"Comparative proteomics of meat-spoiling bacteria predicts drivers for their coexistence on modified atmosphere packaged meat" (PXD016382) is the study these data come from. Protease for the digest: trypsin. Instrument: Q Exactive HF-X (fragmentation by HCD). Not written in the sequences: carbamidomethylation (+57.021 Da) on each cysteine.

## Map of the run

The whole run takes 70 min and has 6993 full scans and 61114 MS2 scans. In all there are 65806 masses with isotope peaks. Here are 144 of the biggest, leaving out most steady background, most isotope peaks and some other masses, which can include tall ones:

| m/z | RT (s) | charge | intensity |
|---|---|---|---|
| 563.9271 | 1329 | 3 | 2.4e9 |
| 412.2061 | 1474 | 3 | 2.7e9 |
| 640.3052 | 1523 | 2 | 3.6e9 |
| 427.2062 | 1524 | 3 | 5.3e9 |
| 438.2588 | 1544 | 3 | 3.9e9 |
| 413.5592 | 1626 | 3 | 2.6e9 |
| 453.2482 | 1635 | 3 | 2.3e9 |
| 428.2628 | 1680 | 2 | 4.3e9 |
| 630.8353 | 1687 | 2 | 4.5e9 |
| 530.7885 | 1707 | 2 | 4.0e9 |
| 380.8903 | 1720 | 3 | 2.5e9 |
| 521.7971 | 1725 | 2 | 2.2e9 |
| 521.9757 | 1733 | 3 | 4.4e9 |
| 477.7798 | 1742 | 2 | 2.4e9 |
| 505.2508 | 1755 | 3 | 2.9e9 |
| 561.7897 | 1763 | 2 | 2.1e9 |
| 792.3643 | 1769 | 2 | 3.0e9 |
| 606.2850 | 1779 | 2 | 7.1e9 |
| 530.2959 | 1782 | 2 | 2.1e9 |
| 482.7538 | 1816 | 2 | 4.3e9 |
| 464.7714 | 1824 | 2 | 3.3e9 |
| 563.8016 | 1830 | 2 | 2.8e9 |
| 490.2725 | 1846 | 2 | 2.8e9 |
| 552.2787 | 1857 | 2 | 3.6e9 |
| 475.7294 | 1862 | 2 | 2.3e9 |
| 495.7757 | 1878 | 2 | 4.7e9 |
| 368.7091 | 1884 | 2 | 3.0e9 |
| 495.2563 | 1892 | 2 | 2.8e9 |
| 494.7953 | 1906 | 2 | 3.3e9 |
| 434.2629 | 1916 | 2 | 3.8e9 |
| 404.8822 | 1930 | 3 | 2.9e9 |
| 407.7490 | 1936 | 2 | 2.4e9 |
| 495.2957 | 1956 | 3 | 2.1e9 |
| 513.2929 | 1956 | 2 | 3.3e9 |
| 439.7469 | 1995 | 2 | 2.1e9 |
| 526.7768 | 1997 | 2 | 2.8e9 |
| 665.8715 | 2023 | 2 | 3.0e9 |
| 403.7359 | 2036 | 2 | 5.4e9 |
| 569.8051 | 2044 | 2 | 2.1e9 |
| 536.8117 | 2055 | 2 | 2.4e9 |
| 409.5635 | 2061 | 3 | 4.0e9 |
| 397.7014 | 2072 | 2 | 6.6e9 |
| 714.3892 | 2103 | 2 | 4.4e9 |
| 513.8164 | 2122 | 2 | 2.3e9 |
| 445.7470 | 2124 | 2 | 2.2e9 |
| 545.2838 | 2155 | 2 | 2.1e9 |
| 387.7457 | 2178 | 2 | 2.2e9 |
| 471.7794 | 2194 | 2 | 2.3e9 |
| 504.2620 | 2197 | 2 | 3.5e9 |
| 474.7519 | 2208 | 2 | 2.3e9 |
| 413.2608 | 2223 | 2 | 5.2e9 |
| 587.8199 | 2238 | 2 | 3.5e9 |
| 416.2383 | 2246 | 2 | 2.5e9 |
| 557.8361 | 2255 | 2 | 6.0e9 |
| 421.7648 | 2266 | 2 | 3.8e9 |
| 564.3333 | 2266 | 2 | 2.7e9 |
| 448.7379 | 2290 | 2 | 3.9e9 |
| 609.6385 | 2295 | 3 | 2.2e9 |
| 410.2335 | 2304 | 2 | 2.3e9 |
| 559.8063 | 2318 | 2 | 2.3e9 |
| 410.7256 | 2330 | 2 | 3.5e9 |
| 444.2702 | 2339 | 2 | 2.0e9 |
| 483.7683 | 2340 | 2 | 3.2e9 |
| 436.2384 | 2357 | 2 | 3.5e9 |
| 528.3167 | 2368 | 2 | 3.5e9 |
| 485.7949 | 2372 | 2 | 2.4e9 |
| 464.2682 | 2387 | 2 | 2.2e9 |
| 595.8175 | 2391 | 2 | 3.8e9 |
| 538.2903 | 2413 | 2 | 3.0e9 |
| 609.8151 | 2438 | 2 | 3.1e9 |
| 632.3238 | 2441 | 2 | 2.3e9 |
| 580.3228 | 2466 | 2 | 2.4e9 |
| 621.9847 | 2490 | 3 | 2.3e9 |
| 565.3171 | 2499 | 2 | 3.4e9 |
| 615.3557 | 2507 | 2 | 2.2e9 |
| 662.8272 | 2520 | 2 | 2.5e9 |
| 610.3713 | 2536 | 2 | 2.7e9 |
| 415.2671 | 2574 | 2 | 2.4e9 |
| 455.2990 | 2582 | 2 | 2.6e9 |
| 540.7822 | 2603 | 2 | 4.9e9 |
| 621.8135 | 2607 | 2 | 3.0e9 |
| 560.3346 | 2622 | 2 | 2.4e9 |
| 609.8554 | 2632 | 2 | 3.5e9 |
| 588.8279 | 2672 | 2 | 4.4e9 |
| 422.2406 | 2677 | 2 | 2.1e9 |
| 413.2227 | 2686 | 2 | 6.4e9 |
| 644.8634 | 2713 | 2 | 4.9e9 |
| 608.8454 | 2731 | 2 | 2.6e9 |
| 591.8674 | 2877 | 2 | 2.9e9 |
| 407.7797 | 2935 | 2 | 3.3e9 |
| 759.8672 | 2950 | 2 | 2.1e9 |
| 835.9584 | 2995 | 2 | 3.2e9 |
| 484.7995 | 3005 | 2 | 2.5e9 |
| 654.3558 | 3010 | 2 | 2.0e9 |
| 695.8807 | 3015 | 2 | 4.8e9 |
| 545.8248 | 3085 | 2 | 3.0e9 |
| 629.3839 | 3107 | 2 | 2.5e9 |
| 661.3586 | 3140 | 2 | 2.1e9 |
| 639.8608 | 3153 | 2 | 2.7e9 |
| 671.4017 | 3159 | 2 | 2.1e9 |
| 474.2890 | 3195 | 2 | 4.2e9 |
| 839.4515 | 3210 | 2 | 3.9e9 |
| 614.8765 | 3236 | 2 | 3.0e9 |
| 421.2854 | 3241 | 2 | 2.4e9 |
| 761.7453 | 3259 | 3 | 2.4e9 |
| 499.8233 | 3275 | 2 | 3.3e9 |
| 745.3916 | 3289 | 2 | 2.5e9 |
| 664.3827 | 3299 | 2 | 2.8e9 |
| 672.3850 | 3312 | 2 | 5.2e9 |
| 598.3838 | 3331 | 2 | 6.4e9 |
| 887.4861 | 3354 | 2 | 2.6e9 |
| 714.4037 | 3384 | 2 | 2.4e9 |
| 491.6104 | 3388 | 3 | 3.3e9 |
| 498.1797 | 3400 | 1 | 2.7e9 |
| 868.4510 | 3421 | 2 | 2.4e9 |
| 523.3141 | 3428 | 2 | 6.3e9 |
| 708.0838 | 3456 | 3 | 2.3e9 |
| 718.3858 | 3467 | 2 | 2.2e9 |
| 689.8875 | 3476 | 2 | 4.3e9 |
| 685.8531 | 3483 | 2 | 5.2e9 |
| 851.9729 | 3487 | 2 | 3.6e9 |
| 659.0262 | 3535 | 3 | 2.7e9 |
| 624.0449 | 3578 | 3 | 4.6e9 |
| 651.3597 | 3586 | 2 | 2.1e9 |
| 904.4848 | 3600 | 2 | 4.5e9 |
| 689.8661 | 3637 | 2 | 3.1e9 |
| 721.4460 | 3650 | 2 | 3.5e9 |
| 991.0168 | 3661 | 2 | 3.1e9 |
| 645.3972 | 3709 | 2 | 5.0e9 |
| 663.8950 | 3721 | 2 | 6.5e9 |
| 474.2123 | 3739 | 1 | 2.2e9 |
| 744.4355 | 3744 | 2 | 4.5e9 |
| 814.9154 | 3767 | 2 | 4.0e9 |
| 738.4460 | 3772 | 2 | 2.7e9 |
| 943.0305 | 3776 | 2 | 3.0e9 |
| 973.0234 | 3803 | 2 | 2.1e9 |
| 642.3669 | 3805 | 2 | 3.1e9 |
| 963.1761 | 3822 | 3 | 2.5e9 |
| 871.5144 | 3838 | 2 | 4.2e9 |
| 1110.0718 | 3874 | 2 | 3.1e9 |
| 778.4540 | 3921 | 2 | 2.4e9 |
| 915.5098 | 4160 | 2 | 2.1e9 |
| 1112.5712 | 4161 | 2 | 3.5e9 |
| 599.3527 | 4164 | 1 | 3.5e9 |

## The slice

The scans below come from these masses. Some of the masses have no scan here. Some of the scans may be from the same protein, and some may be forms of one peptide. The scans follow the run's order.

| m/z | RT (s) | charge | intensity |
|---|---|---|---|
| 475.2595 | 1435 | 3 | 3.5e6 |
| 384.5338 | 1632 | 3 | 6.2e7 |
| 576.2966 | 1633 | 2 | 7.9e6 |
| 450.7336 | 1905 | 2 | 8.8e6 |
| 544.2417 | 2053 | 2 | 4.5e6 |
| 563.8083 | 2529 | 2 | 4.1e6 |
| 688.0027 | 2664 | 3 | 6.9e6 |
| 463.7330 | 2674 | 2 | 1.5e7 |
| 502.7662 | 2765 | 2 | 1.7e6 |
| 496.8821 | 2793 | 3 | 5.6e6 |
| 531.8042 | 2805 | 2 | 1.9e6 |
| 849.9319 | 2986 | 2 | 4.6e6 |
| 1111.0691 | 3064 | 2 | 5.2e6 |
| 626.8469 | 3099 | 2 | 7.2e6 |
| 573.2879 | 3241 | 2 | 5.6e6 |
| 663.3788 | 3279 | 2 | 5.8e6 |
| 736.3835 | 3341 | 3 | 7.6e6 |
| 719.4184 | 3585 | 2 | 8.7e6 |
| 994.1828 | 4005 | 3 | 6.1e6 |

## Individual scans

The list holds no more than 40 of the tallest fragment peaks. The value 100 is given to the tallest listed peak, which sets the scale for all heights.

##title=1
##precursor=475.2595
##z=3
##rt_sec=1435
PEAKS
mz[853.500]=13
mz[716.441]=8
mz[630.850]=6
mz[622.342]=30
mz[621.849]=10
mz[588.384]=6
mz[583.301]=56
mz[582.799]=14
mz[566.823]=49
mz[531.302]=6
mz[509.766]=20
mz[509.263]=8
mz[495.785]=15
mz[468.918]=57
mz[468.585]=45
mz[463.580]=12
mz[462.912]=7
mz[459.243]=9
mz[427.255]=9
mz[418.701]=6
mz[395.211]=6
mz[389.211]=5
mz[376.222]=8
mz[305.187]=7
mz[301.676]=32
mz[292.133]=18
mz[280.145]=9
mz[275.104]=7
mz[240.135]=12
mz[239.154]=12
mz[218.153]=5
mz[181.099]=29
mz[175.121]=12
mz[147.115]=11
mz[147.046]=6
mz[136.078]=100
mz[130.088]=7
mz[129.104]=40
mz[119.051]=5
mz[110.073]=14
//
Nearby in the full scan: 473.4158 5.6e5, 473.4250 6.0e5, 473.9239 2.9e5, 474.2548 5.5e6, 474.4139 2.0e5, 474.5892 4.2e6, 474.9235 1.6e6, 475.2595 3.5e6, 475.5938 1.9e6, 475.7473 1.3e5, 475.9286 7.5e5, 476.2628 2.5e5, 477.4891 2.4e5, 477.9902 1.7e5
Putative IDs:
1. YQAAHHQLVASAK [very strong]
Assigned peaks:
147.115: y1
218.153: y2
305.187: y3
376.222: y4
588.384: y6
716.441: y7
853.500: y8
427.255: y8²⁺
495.785: y9²⁺
531.302: y10²⁺
566.823: y11²⁺
630.850: y12²⁺
292.133: b2
418.701: b7²⁺
129.104: y1-H2O
130.088: y1-NH3
621.849: y12-H2O²⁺
622.342: y12-NH3²⁺
275.104: b2-NH3
280.145: AAH internal
110.073: imm. H
136.078: imm. Y

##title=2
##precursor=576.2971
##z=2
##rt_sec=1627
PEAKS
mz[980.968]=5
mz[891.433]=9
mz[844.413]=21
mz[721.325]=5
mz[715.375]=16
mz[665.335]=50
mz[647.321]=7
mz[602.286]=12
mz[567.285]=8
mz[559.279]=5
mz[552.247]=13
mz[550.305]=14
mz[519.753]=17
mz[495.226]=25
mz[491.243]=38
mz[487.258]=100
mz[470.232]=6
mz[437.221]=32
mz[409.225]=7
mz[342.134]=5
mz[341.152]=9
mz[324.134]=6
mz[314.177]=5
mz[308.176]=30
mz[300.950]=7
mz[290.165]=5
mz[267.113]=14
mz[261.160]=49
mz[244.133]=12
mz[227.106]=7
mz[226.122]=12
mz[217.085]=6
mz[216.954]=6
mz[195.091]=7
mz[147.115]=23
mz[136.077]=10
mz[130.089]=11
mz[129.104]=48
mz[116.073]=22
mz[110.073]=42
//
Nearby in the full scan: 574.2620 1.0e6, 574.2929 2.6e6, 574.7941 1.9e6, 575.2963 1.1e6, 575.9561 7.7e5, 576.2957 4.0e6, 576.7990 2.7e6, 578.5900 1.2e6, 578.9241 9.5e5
Putative IDs:
1. LGHEIDPENK [very strong]
Assigned peaks:
147.115: y1
261.160: y2
487.258: y4
602.286: y5
715.375: y6
844.413: y7
491.243: y8²⁺
519.753: y9²⁺
308.176: b3
437.221: b4
550.305: b5
665.335: b6
891.433: b8
129.104: y1-H2O
130.089: y1-NH3
244.133: y2-NH3
470.232: y4-NH3
290.165: b3-H2O
647.321: b6-H2O
409.225: a4
567.285: parent-H2O²⁺
195.091: GH internal
227.106: PE internal
267.113: HE internal
324.134: GHE internal
341.152: PEN internal
342.134: DPE internal
495.226: HEID internal
110.073: imm. H

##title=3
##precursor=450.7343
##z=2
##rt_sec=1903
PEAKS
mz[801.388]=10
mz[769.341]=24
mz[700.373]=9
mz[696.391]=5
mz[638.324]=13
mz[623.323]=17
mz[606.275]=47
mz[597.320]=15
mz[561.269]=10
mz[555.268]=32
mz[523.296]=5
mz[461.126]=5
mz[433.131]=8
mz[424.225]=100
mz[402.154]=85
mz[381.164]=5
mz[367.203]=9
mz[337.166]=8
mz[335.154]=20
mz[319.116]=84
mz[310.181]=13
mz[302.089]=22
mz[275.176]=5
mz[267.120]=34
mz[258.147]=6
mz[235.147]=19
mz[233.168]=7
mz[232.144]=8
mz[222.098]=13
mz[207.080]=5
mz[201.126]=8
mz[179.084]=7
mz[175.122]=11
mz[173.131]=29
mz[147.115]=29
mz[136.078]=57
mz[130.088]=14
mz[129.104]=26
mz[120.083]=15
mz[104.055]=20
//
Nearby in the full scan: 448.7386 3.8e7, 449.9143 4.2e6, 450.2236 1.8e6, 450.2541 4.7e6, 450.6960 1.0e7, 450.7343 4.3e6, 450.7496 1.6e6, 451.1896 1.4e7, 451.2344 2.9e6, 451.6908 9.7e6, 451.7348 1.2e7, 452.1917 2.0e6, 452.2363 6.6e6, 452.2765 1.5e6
Putative IDs:
1. VYDTFQK [strong]
Assigned peaks:
147.115: y1
275.176: y2
523.296: y4
638.324: y5
801.388: y6
129.104: y1-H2O
130.088: y1-NH3
258.147: y2-NH3
235.147: a2
120.083: imm. F
136.078: imm. Y

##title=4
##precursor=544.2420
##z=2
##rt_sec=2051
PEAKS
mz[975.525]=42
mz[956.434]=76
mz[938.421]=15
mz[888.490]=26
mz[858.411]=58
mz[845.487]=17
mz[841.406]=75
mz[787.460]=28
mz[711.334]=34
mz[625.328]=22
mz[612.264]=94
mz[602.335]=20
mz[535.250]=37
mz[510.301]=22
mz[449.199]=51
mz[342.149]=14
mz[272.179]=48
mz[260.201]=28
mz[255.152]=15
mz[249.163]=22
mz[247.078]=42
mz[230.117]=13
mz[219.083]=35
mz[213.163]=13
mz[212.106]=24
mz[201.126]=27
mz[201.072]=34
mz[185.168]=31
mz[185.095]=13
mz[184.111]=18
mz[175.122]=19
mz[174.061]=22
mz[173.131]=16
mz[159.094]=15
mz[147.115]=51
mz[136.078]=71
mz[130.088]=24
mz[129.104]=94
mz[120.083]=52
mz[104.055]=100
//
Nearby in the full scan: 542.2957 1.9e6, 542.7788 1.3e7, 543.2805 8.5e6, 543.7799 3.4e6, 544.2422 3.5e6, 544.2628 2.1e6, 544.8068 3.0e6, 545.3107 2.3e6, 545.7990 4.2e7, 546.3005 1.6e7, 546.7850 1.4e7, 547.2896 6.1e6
Putative IDs:
1. MDSEDSYLK [very strong]
Assigned peaks:
147.115: y1
260.201: y2
510.301: y4
625.328: y5
841.406: y7
956.434: y8
247.078: b2
129.104: y1-H2O
130.088: y1-NH3
938.421: y8-H2O
219.083: a2
104.055: imm. M
136.078: imm. Y

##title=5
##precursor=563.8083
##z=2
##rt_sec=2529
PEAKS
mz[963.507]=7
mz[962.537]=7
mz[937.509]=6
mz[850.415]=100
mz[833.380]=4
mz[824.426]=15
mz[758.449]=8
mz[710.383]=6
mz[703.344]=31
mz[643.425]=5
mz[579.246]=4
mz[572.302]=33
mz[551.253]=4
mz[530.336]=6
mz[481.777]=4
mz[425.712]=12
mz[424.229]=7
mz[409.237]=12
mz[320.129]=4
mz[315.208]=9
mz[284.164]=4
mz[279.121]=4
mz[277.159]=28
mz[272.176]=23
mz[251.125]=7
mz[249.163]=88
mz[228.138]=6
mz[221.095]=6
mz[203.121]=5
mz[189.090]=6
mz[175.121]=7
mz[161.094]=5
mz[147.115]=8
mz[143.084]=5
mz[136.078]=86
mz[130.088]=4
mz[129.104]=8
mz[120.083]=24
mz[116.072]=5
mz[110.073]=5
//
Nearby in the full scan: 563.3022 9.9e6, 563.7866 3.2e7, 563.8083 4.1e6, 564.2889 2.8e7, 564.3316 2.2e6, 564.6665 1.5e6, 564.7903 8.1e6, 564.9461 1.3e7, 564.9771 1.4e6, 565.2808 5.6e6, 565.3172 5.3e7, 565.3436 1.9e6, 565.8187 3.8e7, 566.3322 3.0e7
Putative IDs:
1. STINSSEFLK via the M+1 peak [moderate]
Assigned peaks:
147.115: y1
710.383: y6
824.426: y7
937.509: y8
189.090: b2
129.104: y1-H2O
130.088: y1-NH3
284.164: b3-H2O
161.094: a2
120.083: imm. F

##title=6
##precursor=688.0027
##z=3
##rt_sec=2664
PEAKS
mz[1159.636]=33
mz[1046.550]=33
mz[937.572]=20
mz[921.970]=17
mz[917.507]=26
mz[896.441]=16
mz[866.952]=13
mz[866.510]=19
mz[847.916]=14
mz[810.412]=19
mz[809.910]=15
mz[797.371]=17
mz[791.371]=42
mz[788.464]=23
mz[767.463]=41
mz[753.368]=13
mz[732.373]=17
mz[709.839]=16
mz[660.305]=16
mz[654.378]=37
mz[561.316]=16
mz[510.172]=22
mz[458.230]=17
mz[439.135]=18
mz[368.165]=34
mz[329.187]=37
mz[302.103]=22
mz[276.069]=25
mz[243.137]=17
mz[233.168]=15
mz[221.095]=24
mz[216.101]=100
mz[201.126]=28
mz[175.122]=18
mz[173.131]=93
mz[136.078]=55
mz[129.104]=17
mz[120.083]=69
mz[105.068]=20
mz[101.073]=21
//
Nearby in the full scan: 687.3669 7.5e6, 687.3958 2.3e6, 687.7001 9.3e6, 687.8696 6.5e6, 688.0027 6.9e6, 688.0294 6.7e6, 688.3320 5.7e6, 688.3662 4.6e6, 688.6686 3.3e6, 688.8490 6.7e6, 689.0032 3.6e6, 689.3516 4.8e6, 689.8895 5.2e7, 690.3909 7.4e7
Putative IDs:
1. YGFIYVDKDNDGNGTLDR [strong]
Assigned peaks:
175.122: y1
732.373: y7
660.305: y12²⁺
709.839: y13²⁺
791.371: y14²⁺
847.916: y15²⁺
221.095: b2
368.165: b3
458.230: VDKD internal
120.083: imm. F
136.078: imm. Y
Likely co-fragmented peptide: DCYAVLGAIHTR/2 at m/z 688.35, with b2 276.069, b3 439.135, b4 510.172, y6 654.378, y7 767.463, y9 937.572

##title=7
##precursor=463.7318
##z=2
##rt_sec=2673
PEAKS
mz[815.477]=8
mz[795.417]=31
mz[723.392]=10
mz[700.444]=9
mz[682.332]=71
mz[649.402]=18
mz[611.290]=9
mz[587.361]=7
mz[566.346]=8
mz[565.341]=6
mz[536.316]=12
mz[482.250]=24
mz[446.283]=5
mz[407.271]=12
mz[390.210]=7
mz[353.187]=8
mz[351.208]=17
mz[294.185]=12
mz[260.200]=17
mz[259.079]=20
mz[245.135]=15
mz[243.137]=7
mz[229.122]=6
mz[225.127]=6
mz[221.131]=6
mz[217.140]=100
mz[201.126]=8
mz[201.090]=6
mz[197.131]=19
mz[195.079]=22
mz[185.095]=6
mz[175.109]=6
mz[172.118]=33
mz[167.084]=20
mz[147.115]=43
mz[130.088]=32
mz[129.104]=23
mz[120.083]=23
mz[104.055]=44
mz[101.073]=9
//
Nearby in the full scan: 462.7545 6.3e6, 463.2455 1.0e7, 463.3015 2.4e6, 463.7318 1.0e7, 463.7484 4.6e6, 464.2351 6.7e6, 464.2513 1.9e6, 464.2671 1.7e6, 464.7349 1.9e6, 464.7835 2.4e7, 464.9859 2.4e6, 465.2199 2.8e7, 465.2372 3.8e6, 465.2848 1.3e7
Putative IDs:
1. MLAEMGFK [strong]
Assigned peaks:
147.115: y1
294.185: y2
351.208: y3
482.250: y4
611.290: y5
682.332: y6
795.417: y7
245.135: b2
129.104: y1-H2O
130.088: y1-NH3
217.140: a2
201.090: AE internal
104.055: imm. M
120.083: imm. F

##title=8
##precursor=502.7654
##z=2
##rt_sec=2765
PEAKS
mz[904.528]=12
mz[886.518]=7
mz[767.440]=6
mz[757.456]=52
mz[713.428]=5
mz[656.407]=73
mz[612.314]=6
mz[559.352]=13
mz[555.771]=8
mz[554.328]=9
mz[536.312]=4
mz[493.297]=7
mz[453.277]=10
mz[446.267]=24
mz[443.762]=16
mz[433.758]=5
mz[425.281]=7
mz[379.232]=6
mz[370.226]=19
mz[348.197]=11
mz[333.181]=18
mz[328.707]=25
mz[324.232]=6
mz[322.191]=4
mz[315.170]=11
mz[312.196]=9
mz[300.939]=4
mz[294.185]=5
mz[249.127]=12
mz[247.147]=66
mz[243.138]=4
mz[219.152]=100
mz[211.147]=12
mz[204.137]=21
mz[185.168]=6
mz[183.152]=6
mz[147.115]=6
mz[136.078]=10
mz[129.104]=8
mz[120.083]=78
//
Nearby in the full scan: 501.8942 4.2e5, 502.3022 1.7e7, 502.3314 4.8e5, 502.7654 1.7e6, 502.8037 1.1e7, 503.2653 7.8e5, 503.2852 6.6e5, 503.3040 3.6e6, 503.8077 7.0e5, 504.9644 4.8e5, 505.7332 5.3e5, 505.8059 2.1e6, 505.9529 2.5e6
Putative IDs:
1. YGFIYVDK [weak]
Assigned peaks:
147.115: y1
120.083: imm. F
136.078: imm. Y

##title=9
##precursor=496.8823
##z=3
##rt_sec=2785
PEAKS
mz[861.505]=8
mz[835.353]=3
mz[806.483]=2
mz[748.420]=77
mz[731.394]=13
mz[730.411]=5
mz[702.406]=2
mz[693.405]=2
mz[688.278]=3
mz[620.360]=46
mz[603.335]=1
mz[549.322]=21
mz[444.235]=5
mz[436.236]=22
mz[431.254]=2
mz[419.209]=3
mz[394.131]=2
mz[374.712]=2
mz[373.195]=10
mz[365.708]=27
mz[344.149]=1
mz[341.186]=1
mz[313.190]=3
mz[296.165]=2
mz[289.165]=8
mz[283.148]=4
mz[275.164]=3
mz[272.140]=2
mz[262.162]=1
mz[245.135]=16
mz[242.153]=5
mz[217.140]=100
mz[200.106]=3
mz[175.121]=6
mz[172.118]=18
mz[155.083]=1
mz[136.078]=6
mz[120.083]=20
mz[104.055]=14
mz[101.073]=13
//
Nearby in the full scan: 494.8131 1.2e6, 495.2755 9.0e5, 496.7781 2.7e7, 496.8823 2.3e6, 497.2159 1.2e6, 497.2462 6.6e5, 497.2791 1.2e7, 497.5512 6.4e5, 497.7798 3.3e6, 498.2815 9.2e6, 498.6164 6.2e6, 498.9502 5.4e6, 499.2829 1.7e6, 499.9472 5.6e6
Putative IDs:
1. FYDDLFDECHK [weak]
Assigned peaks:
688.278: y5
835.353: y6
283.148: a2
120.083: imm. F
136.078: imm. Y

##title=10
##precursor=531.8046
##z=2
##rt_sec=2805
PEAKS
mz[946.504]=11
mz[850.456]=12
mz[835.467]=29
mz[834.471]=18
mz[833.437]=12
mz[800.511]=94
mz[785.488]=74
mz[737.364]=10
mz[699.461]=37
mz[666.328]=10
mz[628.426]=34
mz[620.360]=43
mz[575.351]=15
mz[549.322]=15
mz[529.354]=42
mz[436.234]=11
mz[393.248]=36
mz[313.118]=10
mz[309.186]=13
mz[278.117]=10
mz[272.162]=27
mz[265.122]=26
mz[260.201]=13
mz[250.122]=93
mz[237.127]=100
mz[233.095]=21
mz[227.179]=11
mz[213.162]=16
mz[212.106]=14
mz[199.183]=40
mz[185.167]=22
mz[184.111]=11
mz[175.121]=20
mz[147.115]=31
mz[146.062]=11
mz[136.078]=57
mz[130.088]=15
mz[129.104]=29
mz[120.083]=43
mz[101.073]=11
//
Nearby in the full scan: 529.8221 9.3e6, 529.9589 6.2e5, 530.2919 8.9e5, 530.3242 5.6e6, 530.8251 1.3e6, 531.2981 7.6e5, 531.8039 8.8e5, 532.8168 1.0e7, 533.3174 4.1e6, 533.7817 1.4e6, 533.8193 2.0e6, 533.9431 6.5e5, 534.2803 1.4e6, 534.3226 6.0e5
Putative IDs:
1. NYPLSLVEK [strong]
Assigned peaks:
147.115: y1
575.351: y5
785.488: y7
393.248: y7²⁺
278.117: b2
129.104: y1-H2O
130.088: y1-NH3
250.122: a2
136.078: imm. Y

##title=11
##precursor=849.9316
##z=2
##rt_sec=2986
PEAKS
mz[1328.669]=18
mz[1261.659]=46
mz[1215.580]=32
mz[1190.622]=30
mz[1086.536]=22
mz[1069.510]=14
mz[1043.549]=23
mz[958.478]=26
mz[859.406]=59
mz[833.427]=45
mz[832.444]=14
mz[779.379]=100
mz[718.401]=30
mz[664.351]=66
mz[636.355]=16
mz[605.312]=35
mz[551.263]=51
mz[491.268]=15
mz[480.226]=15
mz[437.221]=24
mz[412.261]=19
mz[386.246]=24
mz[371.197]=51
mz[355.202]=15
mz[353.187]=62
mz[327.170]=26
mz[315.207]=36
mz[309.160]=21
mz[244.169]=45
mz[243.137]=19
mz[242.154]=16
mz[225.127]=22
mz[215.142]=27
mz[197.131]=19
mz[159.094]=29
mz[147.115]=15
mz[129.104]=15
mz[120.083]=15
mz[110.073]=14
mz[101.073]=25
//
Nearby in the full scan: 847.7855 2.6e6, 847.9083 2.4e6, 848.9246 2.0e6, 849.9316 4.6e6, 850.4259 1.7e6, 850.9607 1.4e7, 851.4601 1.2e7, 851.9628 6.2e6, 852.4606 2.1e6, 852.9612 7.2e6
Putative IDs:
1. EIQLEQVGNWEEPK [very strong]
Assigned peaks:
147.115: y1
244.169: y2
859.406: y7
958.478: y8
1086.536: y9
1215.580: y10
1328.669: y11
243.137: b2
371.197: b3
129.104: y1-H2O
355.202: y3-H2O
1069.510: y9-NH3
225.127: b2-H2O
353.187: b3-H2O
215.142: a2
101.073: imm. Q
159.094: imm. W

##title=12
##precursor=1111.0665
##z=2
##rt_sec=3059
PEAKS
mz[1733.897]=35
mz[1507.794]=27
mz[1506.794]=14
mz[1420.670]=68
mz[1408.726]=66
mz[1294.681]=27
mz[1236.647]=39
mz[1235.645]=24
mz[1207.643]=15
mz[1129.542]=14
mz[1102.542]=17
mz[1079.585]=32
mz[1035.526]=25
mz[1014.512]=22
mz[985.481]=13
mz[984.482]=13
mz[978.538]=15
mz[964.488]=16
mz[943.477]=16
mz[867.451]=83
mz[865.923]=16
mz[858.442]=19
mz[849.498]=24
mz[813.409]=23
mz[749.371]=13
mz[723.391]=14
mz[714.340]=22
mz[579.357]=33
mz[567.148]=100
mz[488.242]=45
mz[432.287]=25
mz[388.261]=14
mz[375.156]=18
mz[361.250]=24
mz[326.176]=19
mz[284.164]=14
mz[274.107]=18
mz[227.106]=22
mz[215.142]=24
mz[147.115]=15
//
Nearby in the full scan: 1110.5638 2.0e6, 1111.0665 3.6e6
Putative IDs:
1. LTSADPEVNSQTEGNVFATLK [very strong]
Assigned peaks:
147.115: y1
361.250: y3
432.287: y4
579.357: y5
849.498: y8
978.538: y9
1079.585: y10
1207.643: y11
1294.681: y12
1408.726: y13
1507.794: y14
1733.897: y16
867.451: y16²⁺
215.142: b2
488.242: b5
714.340: b7
813.409: b8
858.442: y16-H2O²⁺
284.164: b3-H2O
227.106: PE internal
274.107: SAD internal
326.176: PEV internal
375.156: TSAD internal

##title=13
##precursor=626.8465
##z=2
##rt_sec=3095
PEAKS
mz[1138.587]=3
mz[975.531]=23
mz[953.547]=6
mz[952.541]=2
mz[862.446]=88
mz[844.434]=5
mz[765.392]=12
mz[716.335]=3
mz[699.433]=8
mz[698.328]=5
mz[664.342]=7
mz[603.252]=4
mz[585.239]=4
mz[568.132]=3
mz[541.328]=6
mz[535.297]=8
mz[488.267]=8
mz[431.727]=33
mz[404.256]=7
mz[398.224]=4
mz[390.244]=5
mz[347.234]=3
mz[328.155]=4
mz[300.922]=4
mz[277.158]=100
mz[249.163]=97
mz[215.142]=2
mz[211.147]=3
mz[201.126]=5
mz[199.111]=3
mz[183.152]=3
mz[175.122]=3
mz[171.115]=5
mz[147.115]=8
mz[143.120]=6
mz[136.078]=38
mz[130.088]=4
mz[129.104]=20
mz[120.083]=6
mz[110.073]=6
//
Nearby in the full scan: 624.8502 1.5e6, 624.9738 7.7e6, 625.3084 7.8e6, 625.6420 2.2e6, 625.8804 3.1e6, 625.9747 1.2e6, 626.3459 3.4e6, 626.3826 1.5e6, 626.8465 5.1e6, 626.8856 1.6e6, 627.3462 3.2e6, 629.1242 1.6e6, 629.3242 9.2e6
Putative IDs:
1. LYLPTEMGSIK via the M+1 peak [very strong]
Assigned peaks:
147.115: y1
347.234: y3
404.256: y4
535.297: y5
664.342: y6
765.392: y7
862.446: y8
431.727: y8²⁺
975.531: y9
488.267: y9²⁺
1138.587: y10
277.158: b2
390.244: b3
129.104: y1-H2O
130.088: y1-NH3
844.434: y8-H2O
249.163: a2
171.115: PT-CO internal
183.152: LP-CO internal
199.111: PT internal
201.126: SI internal
211.147: LP internal
328.155: PTE internal
603.252: PTEMGS internal
136.078: imm. Y

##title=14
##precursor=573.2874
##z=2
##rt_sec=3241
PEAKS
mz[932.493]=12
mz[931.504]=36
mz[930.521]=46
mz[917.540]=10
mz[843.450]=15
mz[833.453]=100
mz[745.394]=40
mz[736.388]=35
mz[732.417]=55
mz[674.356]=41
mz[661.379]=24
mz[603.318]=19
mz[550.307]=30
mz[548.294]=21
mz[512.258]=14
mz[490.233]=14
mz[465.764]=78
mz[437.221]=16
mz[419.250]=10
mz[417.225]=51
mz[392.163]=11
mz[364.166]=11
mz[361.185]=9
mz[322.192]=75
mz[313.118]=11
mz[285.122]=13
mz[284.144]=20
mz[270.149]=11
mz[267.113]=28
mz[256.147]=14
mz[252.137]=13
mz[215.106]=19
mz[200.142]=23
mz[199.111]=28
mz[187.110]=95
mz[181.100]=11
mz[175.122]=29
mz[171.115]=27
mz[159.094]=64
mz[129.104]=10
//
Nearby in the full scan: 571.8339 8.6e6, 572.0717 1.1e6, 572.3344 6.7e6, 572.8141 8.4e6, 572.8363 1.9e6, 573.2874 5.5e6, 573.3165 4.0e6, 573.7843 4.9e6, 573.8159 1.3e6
Putative IDs:
1. DVWAALEADR [strong]
Assigned peaks:
175.122: y1
361.185: y3
490.233: y4
603.318: y5
674.356: y6
745.394: y7
215.106: b2
187.110: a2
159.094: imm. W
Likely co-fragmented peptide: DVPTALEMIR/2 at m/z 572.81, with y3 419.250, y4 548.294, y5 661.379, y6 732.417, y8 930.521

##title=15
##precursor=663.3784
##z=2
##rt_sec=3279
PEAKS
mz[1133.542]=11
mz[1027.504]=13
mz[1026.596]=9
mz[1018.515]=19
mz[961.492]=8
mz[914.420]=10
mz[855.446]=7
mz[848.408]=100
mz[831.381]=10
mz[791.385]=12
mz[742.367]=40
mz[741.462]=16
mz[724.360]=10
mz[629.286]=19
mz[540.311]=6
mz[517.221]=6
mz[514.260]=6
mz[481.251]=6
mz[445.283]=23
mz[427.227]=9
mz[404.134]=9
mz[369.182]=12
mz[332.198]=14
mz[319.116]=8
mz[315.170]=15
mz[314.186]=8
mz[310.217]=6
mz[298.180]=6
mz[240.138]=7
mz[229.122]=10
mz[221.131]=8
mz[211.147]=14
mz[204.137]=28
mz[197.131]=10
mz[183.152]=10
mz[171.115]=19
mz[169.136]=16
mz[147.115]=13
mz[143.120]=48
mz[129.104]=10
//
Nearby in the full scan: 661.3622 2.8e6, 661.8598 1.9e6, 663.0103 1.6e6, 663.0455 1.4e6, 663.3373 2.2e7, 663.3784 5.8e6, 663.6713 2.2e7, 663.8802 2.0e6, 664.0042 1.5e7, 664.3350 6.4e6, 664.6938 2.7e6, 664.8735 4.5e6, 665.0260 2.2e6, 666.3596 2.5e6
Putative IDs: no peptide assigned

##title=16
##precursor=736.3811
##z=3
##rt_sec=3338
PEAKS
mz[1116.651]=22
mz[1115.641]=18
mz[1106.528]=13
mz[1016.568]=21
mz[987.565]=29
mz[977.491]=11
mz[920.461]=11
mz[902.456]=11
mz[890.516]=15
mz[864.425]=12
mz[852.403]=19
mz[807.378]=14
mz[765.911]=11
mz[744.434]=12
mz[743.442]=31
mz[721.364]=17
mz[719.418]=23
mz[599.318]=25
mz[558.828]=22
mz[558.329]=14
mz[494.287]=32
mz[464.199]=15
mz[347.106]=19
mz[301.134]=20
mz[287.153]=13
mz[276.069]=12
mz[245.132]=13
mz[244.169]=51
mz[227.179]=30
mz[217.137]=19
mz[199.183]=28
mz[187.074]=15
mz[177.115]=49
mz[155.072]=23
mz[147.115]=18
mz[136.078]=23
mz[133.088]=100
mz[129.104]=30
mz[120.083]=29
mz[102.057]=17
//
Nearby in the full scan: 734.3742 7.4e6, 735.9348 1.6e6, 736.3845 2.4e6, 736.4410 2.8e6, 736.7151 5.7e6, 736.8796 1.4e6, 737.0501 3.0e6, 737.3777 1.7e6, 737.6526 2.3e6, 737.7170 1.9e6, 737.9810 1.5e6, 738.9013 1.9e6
Putative IDs:
1. YHYLETLGENPFSVEALPK [very strong]
Assigned peaks:
147.115: y1
244.169: y2
743.442: y7
890.516: y8
987.565: y9
494.287: y9²⁺
301.134: b2
464.199: b3
807.378: b6
920.461: b7
977.491: b8
1106.528: b9
129.104: y1-H2O
902.456: b7-H2O
102.057: imm. E
120.083: imm. F
136.078: imm. Y

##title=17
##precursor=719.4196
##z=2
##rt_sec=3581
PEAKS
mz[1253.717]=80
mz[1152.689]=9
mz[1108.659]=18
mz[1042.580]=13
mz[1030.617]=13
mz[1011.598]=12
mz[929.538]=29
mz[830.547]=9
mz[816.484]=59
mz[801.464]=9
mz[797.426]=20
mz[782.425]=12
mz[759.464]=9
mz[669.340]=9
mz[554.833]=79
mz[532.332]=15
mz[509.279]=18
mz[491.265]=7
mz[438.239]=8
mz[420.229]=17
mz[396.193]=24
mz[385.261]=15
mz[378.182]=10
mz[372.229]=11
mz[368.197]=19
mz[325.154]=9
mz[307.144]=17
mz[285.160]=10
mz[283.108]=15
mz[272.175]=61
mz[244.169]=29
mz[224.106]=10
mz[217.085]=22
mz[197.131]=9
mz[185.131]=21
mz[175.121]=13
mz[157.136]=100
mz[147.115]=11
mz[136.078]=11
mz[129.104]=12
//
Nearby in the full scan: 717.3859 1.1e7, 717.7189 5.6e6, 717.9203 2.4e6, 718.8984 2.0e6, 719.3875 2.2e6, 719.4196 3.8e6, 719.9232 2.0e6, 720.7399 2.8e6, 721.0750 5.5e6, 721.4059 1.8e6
Putative IDs:
1. SEIPPLPEALMIK [moderate]
Assigned peaks:
147.115: y1
801.464: y7
1011.598: y9
1108.659: y10
554.833: y10²⁺
217.085: b2
129.104: y1-H2O

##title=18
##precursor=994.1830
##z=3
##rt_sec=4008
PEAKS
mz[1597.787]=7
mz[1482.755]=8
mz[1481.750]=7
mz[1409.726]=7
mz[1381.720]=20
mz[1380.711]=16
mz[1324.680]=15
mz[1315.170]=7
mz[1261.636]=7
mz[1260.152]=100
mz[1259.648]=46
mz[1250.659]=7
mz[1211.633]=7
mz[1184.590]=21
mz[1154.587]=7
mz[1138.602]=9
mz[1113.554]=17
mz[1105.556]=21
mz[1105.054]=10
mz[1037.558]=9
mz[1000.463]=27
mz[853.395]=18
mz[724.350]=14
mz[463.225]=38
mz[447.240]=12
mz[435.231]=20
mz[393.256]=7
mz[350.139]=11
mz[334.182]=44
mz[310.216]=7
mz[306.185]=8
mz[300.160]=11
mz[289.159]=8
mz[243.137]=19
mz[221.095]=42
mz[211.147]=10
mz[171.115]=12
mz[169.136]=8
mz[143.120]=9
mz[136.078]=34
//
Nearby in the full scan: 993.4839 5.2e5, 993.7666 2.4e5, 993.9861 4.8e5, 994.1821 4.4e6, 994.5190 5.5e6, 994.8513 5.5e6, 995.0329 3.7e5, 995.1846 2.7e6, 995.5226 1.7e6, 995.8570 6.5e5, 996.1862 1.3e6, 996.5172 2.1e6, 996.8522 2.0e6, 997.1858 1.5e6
Putative IDs:
1. YGIEPLVTINHFDTPVALFENYGGWK [very strong]
Assigned peaks:
447.240: y4
724.350: y6
853.395: y7
1000.463: y8
1113.554: y9
1184.590: y10
1380.711: y12
1481.750: y13
1105.054: y19²⁺
1154.587: y20²⁺
1259.648: y22²⁺
221.095: b2
334.182: b3
463.225: b4
1324.680: b24²⁺
1250.659: y22-H2O²⁺
1315.170: y23-H2O²⁺
1482.755: b13-NH3
306.185: a3
435.231: a4
143.120: GI-CO internal
171.115: GI internal
211.147: PL internal
243.137: IE internal
300.160: GIE internal
310.216: PLV internal
136.078: imm. Y
1105.556: y19²⁺+i
1260.152: y22²⁺+i
1381.720: y12+i

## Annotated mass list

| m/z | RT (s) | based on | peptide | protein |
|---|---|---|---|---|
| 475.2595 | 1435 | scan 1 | YQAAHHQLVASAK | 6-phospho-beta-glucosidase (A0A7Z8CZN6) |
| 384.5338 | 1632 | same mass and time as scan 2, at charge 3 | LGHEIDPENK | a variant or close relative of 6-phospho-beta-glucosidase (A0A7Z8CZN6) |
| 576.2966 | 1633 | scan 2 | LGHEIDPENK | a variant or close relative of 6-phospho-beta-glucosidase (A0A7Z8CZN6) |
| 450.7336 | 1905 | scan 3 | VYDTFQK | dinG |
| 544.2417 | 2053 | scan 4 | MDSEDSYLK | dinG |
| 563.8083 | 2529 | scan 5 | STINSSEFLK via the M+1 peak (uncertain) | dinG, if the peptide is right |
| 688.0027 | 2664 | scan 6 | YGFIYVDKDNDGNGTLDR | 6-phospho-beta-glucosidase (A0A7Z8CZN6) |
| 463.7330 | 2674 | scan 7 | MLAEMGFK | 6-phospho-beta-glucosidase (A0A7Z8CZN6) |
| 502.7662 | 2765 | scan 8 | YGFIYVDK (uncertain) | 6-phospho-beta-glucosidase (A0A7Z8CZN6), if the peptide is right |
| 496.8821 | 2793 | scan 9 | FYDDLFDECHK (uncertain) | 6-phospho-beta-glucosidase (A0A7Z8CZN6), if the peptide is right |
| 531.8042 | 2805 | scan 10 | NYPLSLVEK | dinG |
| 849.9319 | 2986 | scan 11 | EIQLEQVGNWEEPK | dinG |
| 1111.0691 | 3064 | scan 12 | LTSADPEVNSQTEGNVFATLK | 6-phospho-beta-glucosidase (A0A7Z8CZN6) |
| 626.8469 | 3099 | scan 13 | LYLPTEMGSIK via the M+1 peak | dinG |
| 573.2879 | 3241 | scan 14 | DVWAALEADR | 6-phospho-beta-glucosidase (A0A7Z8CZN6) |
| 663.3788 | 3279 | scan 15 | no label | - |
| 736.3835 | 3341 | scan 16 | YHYLETLGENPFSVEALPK | dinG |
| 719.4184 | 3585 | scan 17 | SEIPPLPEALMIK (uncertain) | dinG, if the peptide is right |
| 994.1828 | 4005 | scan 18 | YGIEPLVTINHFDTPVALFENYGGWK | 6-phospho-beta-glucosidase (A0A7Z8CZN6) |

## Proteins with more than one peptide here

- Scans 1, 2, 6, 7, 12, 14 and 18: 7 peptides of 6-phospho-beta-glucosidase (CKN69_05230, A0A7Z8CZN6) or of its close relatives. Scans 8 and 9 may belong here too.
- Scans 3, 4, 10, 11, 13 and 16: 6 peptides of 3'-5' exonuclease DinG (dinG, A0A7Z8CY97). These scans cover residues 230-252, 273-279, 499-507, 726-736 and 853-871 of its 936 residues. Scans 5 and 17 may belong here too.